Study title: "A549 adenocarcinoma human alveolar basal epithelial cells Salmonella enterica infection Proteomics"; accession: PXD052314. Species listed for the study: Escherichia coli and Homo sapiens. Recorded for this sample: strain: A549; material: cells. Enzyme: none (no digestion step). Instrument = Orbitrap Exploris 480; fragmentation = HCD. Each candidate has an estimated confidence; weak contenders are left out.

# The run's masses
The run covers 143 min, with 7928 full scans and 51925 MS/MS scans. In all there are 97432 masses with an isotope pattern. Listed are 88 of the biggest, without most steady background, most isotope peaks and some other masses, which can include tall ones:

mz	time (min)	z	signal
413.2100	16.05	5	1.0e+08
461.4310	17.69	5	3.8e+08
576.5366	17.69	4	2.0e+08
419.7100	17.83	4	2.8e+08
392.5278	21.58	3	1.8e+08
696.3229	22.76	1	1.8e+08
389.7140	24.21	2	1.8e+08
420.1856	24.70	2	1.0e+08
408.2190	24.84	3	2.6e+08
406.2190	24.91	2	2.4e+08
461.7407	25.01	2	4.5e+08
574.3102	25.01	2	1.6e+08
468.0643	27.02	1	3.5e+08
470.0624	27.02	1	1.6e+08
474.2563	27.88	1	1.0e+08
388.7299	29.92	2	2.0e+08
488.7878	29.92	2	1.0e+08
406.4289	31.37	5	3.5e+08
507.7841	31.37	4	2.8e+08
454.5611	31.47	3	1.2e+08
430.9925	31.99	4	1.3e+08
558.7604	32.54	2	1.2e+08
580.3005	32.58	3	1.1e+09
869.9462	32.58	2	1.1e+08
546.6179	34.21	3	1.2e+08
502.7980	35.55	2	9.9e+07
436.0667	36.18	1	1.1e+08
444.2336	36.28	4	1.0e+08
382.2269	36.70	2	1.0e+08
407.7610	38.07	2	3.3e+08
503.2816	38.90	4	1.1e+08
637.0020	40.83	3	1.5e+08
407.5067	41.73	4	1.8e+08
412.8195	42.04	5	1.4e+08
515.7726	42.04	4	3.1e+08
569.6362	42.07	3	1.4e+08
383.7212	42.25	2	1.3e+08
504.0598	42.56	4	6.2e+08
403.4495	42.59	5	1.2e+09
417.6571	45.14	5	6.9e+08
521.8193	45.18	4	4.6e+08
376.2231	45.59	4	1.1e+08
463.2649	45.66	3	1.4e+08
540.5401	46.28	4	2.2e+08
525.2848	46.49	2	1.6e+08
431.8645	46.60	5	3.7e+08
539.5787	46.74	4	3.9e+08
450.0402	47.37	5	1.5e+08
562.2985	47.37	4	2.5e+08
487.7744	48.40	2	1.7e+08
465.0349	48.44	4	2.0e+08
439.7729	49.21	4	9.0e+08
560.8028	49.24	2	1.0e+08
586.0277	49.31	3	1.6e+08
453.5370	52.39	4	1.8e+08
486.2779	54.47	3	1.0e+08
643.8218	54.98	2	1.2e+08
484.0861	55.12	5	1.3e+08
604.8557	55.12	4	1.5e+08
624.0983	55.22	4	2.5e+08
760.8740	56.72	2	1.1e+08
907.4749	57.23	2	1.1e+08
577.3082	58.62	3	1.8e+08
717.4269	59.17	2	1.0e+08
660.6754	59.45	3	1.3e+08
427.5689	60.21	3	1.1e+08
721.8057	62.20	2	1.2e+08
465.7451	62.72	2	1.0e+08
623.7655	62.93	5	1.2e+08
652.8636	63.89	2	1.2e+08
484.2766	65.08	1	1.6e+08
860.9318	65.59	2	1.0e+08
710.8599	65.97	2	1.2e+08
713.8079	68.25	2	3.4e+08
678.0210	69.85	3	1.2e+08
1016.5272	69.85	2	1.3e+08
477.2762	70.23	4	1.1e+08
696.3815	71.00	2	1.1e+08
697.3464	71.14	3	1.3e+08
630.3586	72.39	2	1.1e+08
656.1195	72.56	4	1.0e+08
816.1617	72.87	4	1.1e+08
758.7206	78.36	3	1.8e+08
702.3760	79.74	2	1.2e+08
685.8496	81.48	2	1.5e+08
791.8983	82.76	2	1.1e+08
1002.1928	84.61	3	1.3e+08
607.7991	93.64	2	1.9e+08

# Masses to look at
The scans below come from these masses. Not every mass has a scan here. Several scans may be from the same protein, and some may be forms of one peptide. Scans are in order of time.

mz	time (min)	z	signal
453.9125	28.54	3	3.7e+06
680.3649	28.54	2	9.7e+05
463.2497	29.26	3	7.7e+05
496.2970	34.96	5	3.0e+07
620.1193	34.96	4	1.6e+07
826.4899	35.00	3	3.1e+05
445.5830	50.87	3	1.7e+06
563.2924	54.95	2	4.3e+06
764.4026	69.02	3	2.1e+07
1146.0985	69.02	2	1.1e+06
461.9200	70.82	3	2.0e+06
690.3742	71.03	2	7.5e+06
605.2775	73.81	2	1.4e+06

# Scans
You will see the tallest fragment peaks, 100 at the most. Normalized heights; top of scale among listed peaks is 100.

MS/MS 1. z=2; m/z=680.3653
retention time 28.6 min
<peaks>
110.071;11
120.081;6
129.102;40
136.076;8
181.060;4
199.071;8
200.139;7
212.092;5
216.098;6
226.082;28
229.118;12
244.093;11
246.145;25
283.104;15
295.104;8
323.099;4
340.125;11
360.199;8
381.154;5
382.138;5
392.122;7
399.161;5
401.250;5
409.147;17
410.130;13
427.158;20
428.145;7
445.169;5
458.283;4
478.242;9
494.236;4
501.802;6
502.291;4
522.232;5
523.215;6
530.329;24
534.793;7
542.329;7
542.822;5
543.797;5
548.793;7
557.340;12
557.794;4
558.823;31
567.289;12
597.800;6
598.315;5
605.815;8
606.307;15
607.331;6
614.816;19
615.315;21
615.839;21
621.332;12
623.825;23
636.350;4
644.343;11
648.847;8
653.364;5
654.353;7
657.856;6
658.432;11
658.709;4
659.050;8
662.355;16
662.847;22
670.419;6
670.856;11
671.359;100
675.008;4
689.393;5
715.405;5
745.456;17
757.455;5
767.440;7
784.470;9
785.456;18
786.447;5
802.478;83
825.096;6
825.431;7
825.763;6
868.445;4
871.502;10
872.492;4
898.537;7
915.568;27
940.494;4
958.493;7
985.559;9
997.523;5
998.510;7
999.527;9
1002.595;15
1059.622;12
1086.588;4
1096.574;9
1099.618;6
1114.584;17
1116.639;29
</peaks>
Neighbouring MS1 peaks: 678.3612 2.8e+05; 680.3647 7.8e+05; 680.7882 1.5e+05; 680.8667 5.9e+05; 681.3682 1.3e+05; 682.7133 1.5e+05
Peptide: ENGGSLGSKKGVNL [99%]
Labelled peaks:
y2	246.145
y5	530.329
y6	658.432
y7	745.456
y8	802.478
y9	915.568
y9^2+	458.283
y10	1002.595
y10^2+	501.802
y11	1059.622
y12	1116.639
y12^2+	558.823
y13^2+	615.839
b2	244.093
b5	445.169
b10	958.493
b12	1114.584
b12^2+	557.794
b13^2+	614.816
y2-NH3	229.118
y8-H2O	784.470
y8-NH3	785.456
y9-NH3	898.537
y10-NH3	985.559
y12-NH3	1099.618
y13-NH3^2+	607.331
b2-H2O	226.082
b3-H2O	283.104
b4-H2O	340.125
b5-H2O	427.158
b5-NH3	428.145
b10-H2O	940.494
b11-H2O	997.523
b12-H2O	1096.574
b12-H2O^2+	548.793
b13-H2O^2+	605.815
b13-NH3^2+	606.307
a2	216.098
a12	1086.588
p-H2O^2+	671.359
internal GSKK	401.250
b13^2+ M+1	615.315

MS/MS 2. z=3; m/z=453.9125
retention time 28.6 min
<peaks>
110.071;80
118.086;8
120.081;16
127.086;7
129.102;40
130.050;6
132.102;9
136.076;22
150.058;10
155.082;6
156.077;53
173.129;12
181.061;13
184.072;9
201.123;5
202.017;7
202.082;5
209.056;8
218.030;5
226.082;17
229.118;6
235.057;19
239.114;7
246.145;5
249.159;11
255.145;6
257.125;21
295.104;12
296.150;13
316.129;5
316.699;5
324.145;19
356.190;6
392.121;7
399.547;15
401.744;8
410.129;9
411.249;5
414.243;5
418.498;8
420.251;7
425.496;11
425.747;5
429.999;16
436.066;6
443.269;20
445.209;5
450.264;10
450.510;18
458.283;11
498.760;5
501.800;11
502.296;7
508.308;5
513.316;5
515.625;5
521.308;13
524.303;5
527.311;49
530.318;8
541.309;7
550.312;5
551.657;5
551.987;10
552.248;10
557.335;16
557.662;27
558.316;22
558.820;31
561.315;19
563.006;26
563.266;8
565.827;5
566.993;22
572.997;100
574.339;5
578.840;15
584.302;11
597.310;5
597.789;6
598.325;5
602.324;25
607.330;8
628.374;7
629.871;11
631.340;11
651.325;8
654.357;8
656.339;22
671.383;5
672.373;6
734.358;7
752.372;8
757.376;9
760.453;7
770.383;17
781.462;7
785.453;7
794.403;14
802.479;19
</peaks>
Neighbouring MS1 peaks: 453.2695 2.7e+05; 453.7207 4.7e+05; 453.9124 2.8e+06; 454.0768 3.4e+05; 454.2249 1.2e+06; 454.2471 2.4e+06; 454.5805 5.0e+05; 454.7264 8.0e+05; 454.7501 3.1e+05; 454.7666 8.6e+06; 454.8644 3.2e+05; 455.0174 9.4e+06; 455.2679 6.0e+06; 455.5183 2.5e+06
The same neutral mass as scan 1, in a different charge state and at about the same time. Recurring here: that scan's y2, y8, y9^2+, y10^2+ and y12^2+.
Peptide: ENGGSLGSKKGVNL [90%]
Labelled peaks:
y1	132.102
y2	246.145
y8	802.479
y8^2+	401.744
y9^2+	458.283
y10^2+	501.800
y11^2+	530.318
y12^2+	558.820
y2-NH3	229.118
y8-NH3	785.453
y11-H2O^2+	521.308
y12-NH3^2+	550.312
y13-NH3^2+	607.330
b2-H2O	226.082

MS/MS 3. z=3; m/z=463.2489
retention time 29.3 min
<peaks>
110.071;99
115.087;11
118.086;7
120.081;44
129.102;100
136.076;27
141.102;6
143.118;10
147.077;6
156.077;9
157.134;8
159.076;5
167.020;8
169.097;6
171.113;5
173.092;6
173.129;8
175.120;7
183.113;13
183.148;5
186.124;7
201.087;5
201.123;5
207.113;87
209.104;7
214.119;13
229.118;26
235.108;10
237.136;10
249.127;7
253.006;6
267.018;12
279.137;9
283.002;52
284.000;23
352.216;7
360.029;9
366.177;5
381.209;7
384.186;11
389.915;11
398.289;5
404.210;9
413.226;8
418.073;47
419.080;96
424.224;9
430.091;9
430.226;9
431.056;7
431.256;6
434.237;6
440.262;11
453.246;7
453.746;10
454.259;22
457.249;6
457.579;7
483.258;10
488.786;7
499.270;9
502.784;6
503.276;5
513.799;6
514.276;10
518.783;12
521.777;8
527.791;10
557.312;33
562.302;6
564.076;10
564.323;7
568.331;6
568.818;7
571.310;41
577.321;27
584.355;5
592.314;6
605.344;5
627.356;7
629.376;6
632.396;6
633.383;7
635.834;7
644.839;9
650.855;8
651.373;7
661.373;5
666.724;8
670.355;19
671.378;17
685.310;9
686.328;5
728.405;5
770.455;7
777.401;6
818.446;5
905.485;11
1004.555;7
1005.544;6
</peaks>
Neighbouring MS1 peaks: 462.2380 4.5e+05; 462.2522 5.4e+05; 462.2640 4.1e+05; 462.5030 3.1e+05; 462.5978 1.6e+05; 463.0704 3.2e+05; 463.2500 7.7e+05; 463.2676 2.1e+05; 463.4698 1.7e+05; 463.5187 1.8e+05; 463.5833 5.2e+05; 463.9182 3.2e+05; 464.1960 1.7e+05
Peptide: SFIRKASDVHEV [99%]
Labelled peaks:
y1	118.086
y3	384.186
y4	483.258
y6	685.310
y10^2+	577.321
y11^2+	650.855
y11^3+	434.237
b2	235.108
b6^2+	352.216
b8	905.485
b8^2+	453.246
b9	1004.555
b9^2+	502.784
b10^2+	571.310
b11^2+	635.834
y2-H2O	229.118
y3-H2O	366.177
b10-H2O^2+	562.302
a2	207.113
p-H2O^3+	457.249
p-NH3^3+	457.579
internal IRK	398.289
H immonium	110.071
F immonium	120.081

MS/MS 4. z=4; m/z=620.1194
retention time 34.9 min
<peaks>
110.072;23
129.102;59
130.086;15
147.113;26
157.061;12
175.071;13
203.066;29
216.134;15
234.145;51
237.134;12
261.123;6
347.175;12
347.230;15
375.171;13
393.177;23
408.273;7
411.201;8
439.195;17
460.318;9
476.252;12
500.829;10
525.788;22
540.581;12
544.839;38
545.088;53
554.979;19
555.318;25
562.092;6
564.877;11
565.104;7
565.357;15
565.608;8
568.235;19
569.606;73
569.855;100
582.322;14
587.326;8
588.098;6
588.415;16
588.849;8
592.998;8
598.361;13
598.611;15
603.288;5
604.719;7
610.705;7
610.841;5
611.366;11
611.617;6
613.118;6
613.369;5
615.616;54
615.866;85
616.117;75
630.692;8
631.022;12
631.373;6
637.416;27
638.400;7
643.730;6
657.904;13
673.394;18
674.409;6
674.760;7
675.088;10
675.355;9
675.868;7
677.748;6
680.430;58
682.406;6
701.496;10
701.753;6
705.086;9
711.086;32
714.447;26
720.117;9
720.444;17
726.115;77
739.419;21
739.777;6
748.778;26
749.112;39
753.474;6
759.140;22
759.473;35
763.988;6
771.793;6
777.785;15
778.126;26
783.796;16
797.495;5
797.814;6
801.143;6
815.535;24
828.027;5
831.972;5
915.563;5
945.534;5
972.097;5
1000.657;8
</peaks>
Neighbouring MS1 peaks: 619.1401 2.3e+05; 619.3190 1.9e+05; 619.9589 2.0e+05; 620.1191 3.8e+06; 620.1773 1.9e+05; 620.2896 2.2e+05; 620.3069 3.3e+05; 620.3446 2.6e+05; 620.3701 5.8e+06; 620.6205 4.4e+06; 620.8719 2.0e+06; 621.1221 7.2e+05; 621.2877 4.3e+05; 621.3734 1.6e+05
Peptide: SDVHEVRKVLGEKGKNIKIISK [99%]
Labelled peaks:
y1	147.113
y2	234.145
y3	347.230
y4	460.318
y5	588.415
y6	701.496
y7	815.535
y7^2+	408.273
y9	1000.657
y9^2+	500.829
y10^2+	564.877
y12^2+	657.904
y13^2+	714.447
y14^2+	763.988
y15^2+	828.027
y17^3+	637.416
y18^3+	680.430
y19^3+	726.115
y19^4+	544.839
y20^3+	759.140
y20^4+	569.606
y21^3+	797.495
y21^4+	598.361
b2	203.066
b4	439.195
b5	568.235
b8^2+	476.252
b9^2+	525.788
b10^2+	582.322
b11^2+	610.841
b12^2+	675.355
b13^2+	739.419
b15^2+	831.972
b15^3+	554.979
b16^3+	592.998
b17^2+	945.534
b17^3+	630.692
b18^3+	673.394
b19^3+	711.086
b20^3+	748.778
b21^3+	777.785
y1-H2O	129.102
y1-NH3	130.086
y2-H2O	216.134
a2	175.071
a4	411.201
p-H2O^4+	615.616
p-NH3^4+	615.866
internal VH	237.134
H immonium	110.072
y19^4+ M+1	545.088
b15^3+ M+1	555.318
y20^4+ M+1	569.855
y21^4+ M+1	598.611
p-NH3^4+ M+1	616.117
b17^3+ M+1	631.022
b20^3+ M+1	749.112
y20^3+ M+1	759.473
b21^3+ M+1	778.126

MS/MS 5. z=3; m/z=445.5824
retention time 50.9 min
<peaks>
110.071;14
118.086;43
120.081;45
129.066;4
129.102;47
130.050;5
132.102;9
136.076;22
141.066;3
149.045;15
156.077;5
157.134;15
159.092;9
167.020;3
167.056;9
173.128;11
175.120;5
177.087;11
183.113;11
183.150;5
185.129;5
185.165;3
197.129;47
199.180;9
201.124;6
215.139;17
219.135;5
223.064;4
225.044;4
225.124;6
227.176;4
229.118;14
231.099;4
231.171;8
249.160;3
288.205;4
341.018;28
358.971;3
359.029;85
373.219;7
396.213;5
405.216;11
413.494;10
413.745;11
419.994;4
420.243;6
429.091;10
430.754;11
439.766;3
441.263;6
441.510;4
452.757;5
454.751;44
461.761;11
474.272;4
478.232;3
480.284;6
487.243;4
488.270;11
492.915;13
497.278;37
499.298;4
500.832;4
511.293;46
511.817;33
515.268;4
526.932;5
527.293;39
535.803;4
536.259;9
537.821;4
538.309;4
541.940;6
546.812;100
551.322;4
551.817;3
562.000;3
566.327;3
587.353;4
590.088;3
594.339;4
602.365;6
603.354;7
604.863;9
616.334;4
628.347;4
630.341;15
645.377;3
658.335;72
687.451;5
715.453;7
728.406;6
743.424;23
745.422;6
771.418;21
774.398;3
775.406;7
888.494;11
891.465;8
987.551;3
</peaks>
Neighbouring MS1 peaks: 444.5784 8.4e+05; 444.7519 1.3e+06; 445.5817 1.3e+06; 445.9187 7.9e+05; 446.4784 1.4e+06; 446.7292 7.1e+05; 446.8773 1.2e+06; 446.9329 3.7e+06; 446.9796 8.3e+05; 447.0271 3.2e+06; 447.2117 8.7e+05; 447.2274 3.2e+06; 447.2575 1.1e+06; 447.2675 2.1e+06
Peptide: KQKGADFLVTEV [90%]
Labelled peaks:
y1	118.086
b6	628.347
b7	775.406
b8	888.494
b9	987.551
y2-H2O	229.118
b2-H2O^2+	120.081
b10-H2O^2+	535.803

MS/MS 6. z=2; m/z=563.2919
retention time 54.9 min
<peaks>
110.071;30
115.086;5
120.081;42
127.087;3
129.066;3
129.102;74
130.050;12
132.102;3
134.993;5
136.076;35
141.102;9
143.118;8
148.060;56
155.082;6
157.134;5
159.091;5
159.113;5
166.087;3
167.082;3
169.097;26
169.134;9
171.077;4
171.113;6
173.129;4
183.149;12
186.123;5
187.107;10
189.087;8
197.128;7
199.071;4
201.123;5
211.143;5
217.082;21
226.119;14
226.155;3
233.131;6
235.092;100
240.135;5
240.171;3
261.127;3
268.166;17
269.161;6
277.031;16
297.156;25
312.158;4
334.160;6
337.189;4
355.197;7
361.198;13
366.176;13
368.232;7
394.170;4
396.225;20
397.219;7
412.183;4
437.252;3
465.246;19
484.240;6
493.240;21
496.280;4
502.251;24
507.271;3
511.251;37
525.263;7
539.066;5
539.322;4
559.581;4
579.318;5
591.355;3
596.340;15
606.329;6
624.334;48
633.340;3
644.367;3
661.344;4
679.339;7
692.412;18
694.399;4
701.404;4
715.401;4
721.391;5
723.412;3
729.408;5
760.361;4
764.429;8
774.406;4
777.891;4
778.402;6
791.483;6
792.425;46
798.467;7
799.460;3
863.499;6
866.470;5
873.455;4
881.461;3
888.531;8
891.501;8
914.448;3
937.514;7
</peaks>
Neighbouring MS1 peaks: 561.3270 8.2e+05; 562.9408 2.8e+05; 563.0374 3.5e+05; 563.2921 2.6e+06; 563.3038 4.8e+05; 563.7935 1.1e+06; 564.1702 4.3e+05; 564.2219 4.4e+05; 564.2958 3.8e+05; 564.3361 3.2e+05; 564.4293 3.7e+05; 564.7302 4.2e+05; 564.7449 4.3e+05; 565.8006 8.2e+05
Peptide: PGAAVDLPAVSE [99%]
Labelled peaks:
y1	148.060
y2	235.092
y3	334.160
y5	502.251
b2	155.082
b3	226.119
b4	297.156
b5	396.225
b6	511.251
b7	624.334
b8	721.391
b9	792.425
b10	891.501
y1-H2O	130.050
y2-H2O	217.082
y5-H2O	484.240
b6-H2O	493.240
b7-H2O	606.329
a2	127.087
a4	269.161
a5	368.232
a7	596.340
a9	764.429
a10	863.499
internal GA	129.066
internal PA-CO	141.102
internal AV-CO	143.118
internal VS-CO	159.113
internal PA	169.097
internal AV	171.113
internal LP-CO	183.149
internal VS	187.107
internal LP	211.143
internal PAV	268.166
internal PAVS	355.197

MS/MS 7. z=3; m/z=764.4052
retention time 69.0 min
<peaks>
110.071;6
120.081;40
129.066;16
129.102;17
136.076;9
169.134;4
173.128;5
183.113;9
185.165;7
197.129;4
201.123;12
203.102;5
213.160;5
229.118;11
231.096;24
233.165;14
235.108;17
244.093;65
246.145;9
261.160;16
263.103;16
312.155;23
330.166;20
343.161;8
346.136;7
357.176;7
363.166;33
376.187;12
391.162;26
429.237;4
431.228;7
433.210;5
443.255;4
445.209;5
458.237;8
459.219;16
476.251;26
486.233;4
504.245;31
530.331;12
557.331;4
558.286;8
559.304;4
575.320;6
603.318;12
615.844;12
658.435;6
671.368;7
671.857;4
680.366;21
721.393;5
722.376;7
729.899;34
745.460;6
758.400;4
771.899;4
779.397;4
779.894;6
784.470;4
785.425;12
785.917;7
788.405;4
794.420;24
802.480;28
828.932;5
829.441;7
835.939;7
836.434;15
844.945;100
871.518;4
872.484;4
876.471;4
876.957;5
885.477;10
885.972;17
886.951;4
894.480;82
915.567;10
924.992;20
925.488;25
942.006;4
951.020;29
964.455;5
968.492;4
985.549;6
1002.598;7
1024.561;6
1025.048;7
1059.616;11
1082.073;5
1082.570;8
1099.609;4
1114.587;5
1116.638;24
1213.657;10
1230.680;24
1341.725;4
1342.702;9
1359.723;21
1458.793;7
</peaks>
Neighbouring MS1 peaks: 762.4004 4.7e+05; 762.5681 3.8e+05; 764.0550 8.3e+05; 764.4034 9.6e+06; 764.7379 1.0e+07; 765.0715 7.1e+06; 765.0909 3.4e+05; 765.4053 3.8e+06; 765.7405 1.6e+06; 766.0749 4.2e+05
Compared with scan 1, the neutral mass is about 931.48 Da heavier. The peaks in common include that scan's y5, y7, y8, y9, y10, y11, y12 and y13^2+. Moved by the same mass, divided by the ion's charge: that scan's y12^2+ to 1024.561 (y20^2+ here).
Peptide: GADFLVTEVENGGSLGSKKGVNL [90%]
Labelled peaks:
y2	246.145
y5	530.331
y7	745.460
y8	802.480
y9	915.567
y10	1002.598
y11	1059.616
y12	1116.638
y13	1230.680
y13^2+	615.844
y14	1359.723
y14^2+	680.366
y15	1458.793
y15^2+	729.899
y16^2+	794.420
y17^2+	844.945
y18^2+	894.480
y19^2+	951.020
y20^2+	1024.561
y21^2+	1082.073
b2	129.066
b3	244.093
b4	391.162
b5	504.245
b6	603.318
y2-NH3	229.118
y8-H2O	784.470
y12-NH3	1099.609
y13-NH3	1213.657
y14-H2O	1341.725
y14-NH3	1342.702
y14-NH3^2+	671.857
y15-NH3^2+	721.393
y17-H2O^2+	835.939
y17-NH3^2+	836.434
y18-H2O^2+	885.477
y18-NH3^2+	885.972
b5-H2O	486.233
a4	363.166
a5	476.251
a6	575.320
p-H2O^3+	758.400
internal VT-CO	173.128
internal VT-H2O	183.113
internal LV-CO	185.165
internal VT	201.123
internal TE-CO	203.102
internal LV	213.160
internal TE	231.096
internal FL-CO	233.165
internal DF-CO	235.108
internal FL	261.160
internal DF	263.103
internal VTE-H2O	312.155
internal VTE	330.166
internal VEN	343.161
internal DFL	376.187
internal VTEV	429.237
F immonium	120.081
y21^2+ M+1	1082.570

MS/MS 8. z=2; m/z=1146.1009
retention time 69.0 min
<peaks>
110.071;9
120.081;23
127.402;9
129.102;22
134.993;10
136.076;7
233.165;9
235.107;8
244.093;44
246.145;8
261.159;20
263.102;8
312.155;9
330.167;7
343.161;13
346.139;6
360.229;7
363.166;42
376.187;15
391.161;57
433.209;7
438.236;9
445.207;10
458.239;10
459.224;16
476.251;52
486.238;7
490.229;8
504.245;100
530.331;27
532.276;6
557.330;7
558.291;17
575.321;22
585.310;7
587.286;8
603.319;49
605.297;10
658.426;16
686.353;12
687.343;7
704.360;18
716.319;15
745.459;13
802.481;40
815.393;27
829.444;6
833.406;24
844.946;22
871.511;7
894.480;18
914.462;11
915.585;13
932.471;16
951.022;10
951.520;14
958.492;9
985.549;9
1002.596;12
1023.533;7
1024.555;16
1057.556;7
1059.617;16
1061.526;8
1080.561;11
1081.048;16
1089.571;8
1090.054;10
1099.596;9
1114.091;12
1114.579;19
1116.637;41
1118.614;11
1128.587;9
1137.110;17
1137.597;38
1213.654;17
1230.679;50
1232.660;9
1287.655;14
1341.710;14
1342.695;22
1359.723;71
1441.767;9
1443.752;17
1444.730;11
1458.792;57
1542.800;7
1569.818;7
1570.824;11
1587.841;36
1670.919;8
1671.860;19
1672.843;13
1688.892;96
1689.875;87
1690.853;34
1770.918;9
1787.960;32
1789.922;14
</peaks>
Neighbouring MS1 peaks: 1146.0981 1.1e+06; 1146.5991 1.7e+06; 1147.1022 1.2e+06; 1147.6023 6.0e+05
Same neutral mass as scan 7, at another charge and at about the same time. Shared peaks include that scan's y12, y13, y14, y15, y17^2+, y18^2+, y19^2+ and y20^2+.
Peptide: GADFLVTEVENGGSLGSKKGVNL [99%]
Labelled peaks:
y2	246.145
y5	530.331
y6	658.426
y7	745.459
y8	802.481
y10	1002.596
y11	1059.617
y12	1116.637
y13	1230.679
y14	1359.723
y15	1458.792
y16	1587.841
y17	1688.892
y17^2+	844.946
y18	1787.960
y18^2+	894.480
y19^2+	951.022
y20^2+	1024.555
b3	244.093
b4	391.161
b5	504.245
b6	603.319
b7	704.360
b8	833.406
b9	932.471
b10	1061.526
b21^2+	1023.533
b22^2+	1080.561
y13-NH3	1213.654
y14-H2O	1341.710
y14-NH3	1342.695
y15-NH3	1441.767
y16-H2O	1569.818
y16-NH3	1570.824
y17-NH3	1671.860
y18-NH3	1770.918
b5-H2O	486.238
b6-H2O	585.310
b7-H2O	686.353
b8-H2O	815.393
b9-H2O	914.462
a4	363.166
a5	476.251
a6	575.321
p-NH3^2+	1137.597
internal FL-CO	233.165
internal DF-CO	235.107
internal FL	261.159
internal DF	263.102
internal VTE-H2O	312.155
internal VTE	330.167
internal VEN	343.161
internal FLV	360.229
internal DFL	376.187
F immonium	120.081
y19^2+ M+1	951.520

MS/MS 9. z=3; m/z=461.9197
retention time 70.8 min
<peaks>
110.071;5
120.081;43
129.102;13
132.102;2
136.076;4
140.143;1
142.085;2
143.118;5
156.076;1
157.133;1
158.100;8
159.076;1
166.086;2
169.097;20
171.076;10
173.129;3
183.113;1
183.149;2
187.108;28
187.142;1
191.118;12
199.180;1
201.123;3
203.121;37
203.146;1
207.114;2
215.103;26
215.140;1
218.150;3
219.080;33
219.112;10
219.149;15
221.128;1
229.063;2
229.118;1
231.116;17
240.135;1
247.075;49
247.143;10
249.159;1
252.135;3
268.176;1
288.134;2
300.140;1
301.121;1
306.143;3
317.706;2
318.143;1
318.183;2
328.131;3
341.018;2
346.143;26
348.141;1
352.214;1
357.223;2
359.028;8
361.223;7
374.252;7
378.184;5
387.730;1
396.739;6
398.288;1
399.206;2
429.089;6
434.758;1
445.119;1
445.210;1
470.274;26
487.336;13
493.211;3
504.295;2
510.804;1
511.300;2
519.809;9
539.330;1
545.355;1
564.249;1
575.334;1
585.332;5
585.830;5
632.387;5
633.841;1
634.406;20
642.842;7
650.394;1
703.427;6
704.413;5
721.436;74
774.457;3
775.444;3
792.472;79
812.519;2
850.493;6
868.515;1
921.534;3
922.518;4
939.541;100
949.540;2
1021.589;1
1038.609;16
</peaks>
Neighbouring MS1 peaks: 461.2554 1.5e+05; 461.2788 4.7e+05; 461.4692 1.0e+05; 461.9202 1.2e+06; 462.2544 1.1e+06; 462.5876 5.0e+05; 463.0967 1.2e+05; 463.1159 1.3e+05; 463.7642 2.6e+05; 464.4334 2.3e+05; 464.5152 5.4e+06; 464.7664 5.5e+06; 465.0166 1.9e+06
Peptide: VDMVFASFIRKA [99%]
Labelled peaks:
y2	218.150
y3	374.252
y4	487.336
y5	634.406
y5^2+	317.706
y6	721.436
y6^2+	361.223
y7	792.472
y7^2+	396.739
y8	939.541
y8^2+	470.274
y9	1038.609
y9^2+	519.809
y10^2+	585.332
y11^2+	642.842
b2	215.103
b3	346.143
b4	445.210
y2-NH3	201.123
y3-NH3	357.223
y6-H2O	703.427
y6-NH3	704.413
y6-H2O^2+	352.214
y7-H2O	774.457
y7-NH3	775.444
y7-H2O^2+	387.730
y8-H2O	921.534
y8-NH3	922.518
y9-NH3	1021.589
y9-H2O^2+	510.804
y9-NH3^2+	511.300
y11-H2O^2+	633.841
b3-H2O	328.131
a2	187.108
internal AS	159.076
internal FA-CO	191.118
internal MV-CO	203.121
internal DM-CO	219.080
internal FA	219.112
internal VF-CO	219.149
internal MV	231.116
internal DM	247.075
internal VF	247.143
internal FAS-H2O	288.134
internal FAS	306.143
internal VFA	318.183
internal MVF	378.184
internal IRK	398.288
internal DMVF	493.211
internal SFIR	504.295
internal FIRK	545.355
F immonium	120.081
y10^2+ M+1	585.830

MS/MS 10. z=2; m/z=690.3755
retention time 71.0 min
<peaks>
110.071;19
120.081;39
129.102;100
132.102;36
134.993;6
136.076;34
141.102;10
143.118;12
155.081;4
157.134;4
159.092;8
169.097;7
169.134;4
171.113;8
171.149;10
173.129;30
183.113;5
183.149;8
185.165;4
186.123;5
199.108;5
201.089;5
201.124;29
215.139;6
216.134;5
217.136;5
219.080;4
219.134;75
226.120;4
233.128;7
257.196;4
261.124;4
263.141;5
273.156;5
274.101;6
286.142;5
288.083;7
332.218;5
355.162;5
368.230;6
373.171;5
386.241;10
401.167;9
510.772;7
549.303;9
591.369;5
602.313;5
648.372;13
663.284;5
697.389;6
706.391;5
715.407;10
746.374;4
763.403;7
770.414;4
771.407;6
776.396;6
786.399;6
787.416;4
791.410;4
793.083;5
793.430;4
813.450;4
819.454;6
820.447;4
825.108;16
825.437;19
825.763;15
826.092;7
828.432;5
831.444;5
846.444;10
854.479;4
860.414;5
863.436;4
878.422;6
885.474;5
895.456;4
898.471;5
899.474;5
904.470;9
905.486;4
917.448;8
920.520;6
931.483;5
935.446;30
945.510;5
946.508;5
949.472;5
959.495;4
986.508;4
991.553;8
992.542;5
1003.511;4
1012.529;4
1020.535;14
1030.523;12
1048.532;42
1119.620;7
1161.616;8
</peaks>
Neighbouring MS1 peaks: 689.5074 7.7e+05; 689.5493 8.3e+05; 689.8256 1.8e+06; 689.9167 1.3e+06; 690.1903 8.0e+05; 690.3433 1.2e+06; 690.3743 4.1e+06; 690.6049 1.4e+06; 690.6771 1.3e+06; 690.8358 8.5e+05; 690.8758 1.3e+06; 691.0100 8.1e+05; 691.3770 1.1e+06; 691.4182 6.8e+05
Peptide: GSKIYVDDGLISL [99%]
Labelled peaks:
y1	132.102
y2	219.134
y3	332.218
y8	831.444
b3	273.156
b4	386.241
b5	549.303
b6	648.372
b7	763.403
b8	878.422
b9	935.446
b10	1048.532
b11	1161.616
y2-H2O	201.124
b4-H2O	368.230
b7-NH3	746.374
b8-H2O	860.414
b10-H2O	1030.523
a10	1020.535
internal DGL	286.142
internal DDG	288.083
internal DDGL	401.167
Y immonium	136.076

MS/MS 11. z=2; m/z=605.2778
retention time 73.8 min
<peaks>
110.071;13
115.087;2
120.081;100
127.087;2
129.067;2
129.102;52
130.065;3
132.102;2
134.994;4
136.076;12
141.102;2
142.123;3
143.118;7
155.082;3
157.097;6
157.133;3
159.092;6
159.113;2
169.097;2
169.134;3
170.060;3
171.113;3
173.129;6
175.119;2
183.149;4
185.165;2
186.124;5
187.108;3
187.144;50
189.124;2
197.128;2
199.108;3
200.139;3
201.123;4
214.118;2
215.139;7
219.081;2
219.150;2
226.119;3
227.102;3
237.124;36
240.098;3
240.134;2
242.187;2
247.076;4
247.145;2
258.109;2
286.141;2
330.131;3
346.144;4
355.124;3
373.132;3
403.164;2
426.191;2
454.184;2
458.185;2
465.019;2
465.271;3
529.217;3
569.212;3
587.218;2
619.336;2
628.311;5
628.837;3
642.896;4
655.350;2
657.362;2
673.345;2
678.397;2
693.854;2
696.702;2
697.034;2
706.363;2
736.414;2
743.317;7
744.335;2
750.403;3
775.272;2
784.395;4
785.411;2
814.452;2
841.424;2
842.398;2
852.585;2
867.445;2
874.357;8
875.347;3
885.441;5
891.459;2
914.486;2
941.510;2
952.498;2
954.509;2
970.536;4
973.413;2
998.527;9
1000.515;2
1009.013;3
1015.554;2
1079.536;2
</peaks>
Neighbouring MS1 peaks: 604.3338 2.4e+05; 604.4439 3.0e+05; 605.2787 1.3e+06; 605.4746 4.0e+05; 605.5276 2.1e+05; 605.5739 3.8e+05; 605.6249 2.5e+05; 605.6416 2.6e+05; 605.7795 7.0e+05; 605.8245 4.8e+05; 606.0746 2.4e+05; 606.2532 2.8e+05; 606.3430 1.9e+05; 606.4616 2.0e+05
Peptide: GVEQDVDMVFA [98%]
Labelled peaks:
y2	237.124
b2	157.097
b3	286.141
b5	529.217
b7	743.317
b8	874.357
b9	973.413
a2	129.102
internal VDM	346.144
internal EQD-H2O	355.124
internal EQD	373.132
internal QDVD	458.185
F immonium	120.081

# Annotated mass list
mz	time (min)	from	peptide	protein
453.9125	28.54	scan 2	ENGGSLGSKKGVNL	PKM
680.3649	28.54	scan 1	ENGGSLGSKKGVNL	PKM
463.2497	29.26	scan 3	SFIRKASDVHEV	PKM
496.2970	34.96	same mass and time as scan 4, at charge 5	SDVHEVRKVLGEKGKNIKIISK	PKM
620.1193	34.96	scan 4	SDVHEVRKVLGEKGKNIKIISK	PKM
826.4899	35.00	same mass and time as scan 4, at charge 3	SDVHEVRKVLGEKGKNIKIISK	PKM
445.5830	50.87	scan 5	KQKGADFLVTEV	PKM
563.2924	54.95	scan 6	PGAAVDLPAVSE	PKM
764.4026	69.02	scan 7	GADFLVTEVENGGSLGSKKGVNL	PKM
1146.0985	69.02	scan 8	GADFLVTEVENGGSLGSKKGVNL	PKM
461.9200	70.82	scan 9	VDMVFASFIRKA	PKM
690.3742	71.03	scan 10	GSKIYVDDGLISL	PKM
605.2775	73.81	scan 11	GVEQDVDMVFA	PKM

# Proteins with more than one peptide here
- Scans 1, 2, 3, 4, 5, 6, 7, 8, 9, 10 and 11: 9 peptides of Pyruvate kinase PKM (PKM, P14618). These scans cover residues 171-183, 186-223 and 232-270 of its 531 residues.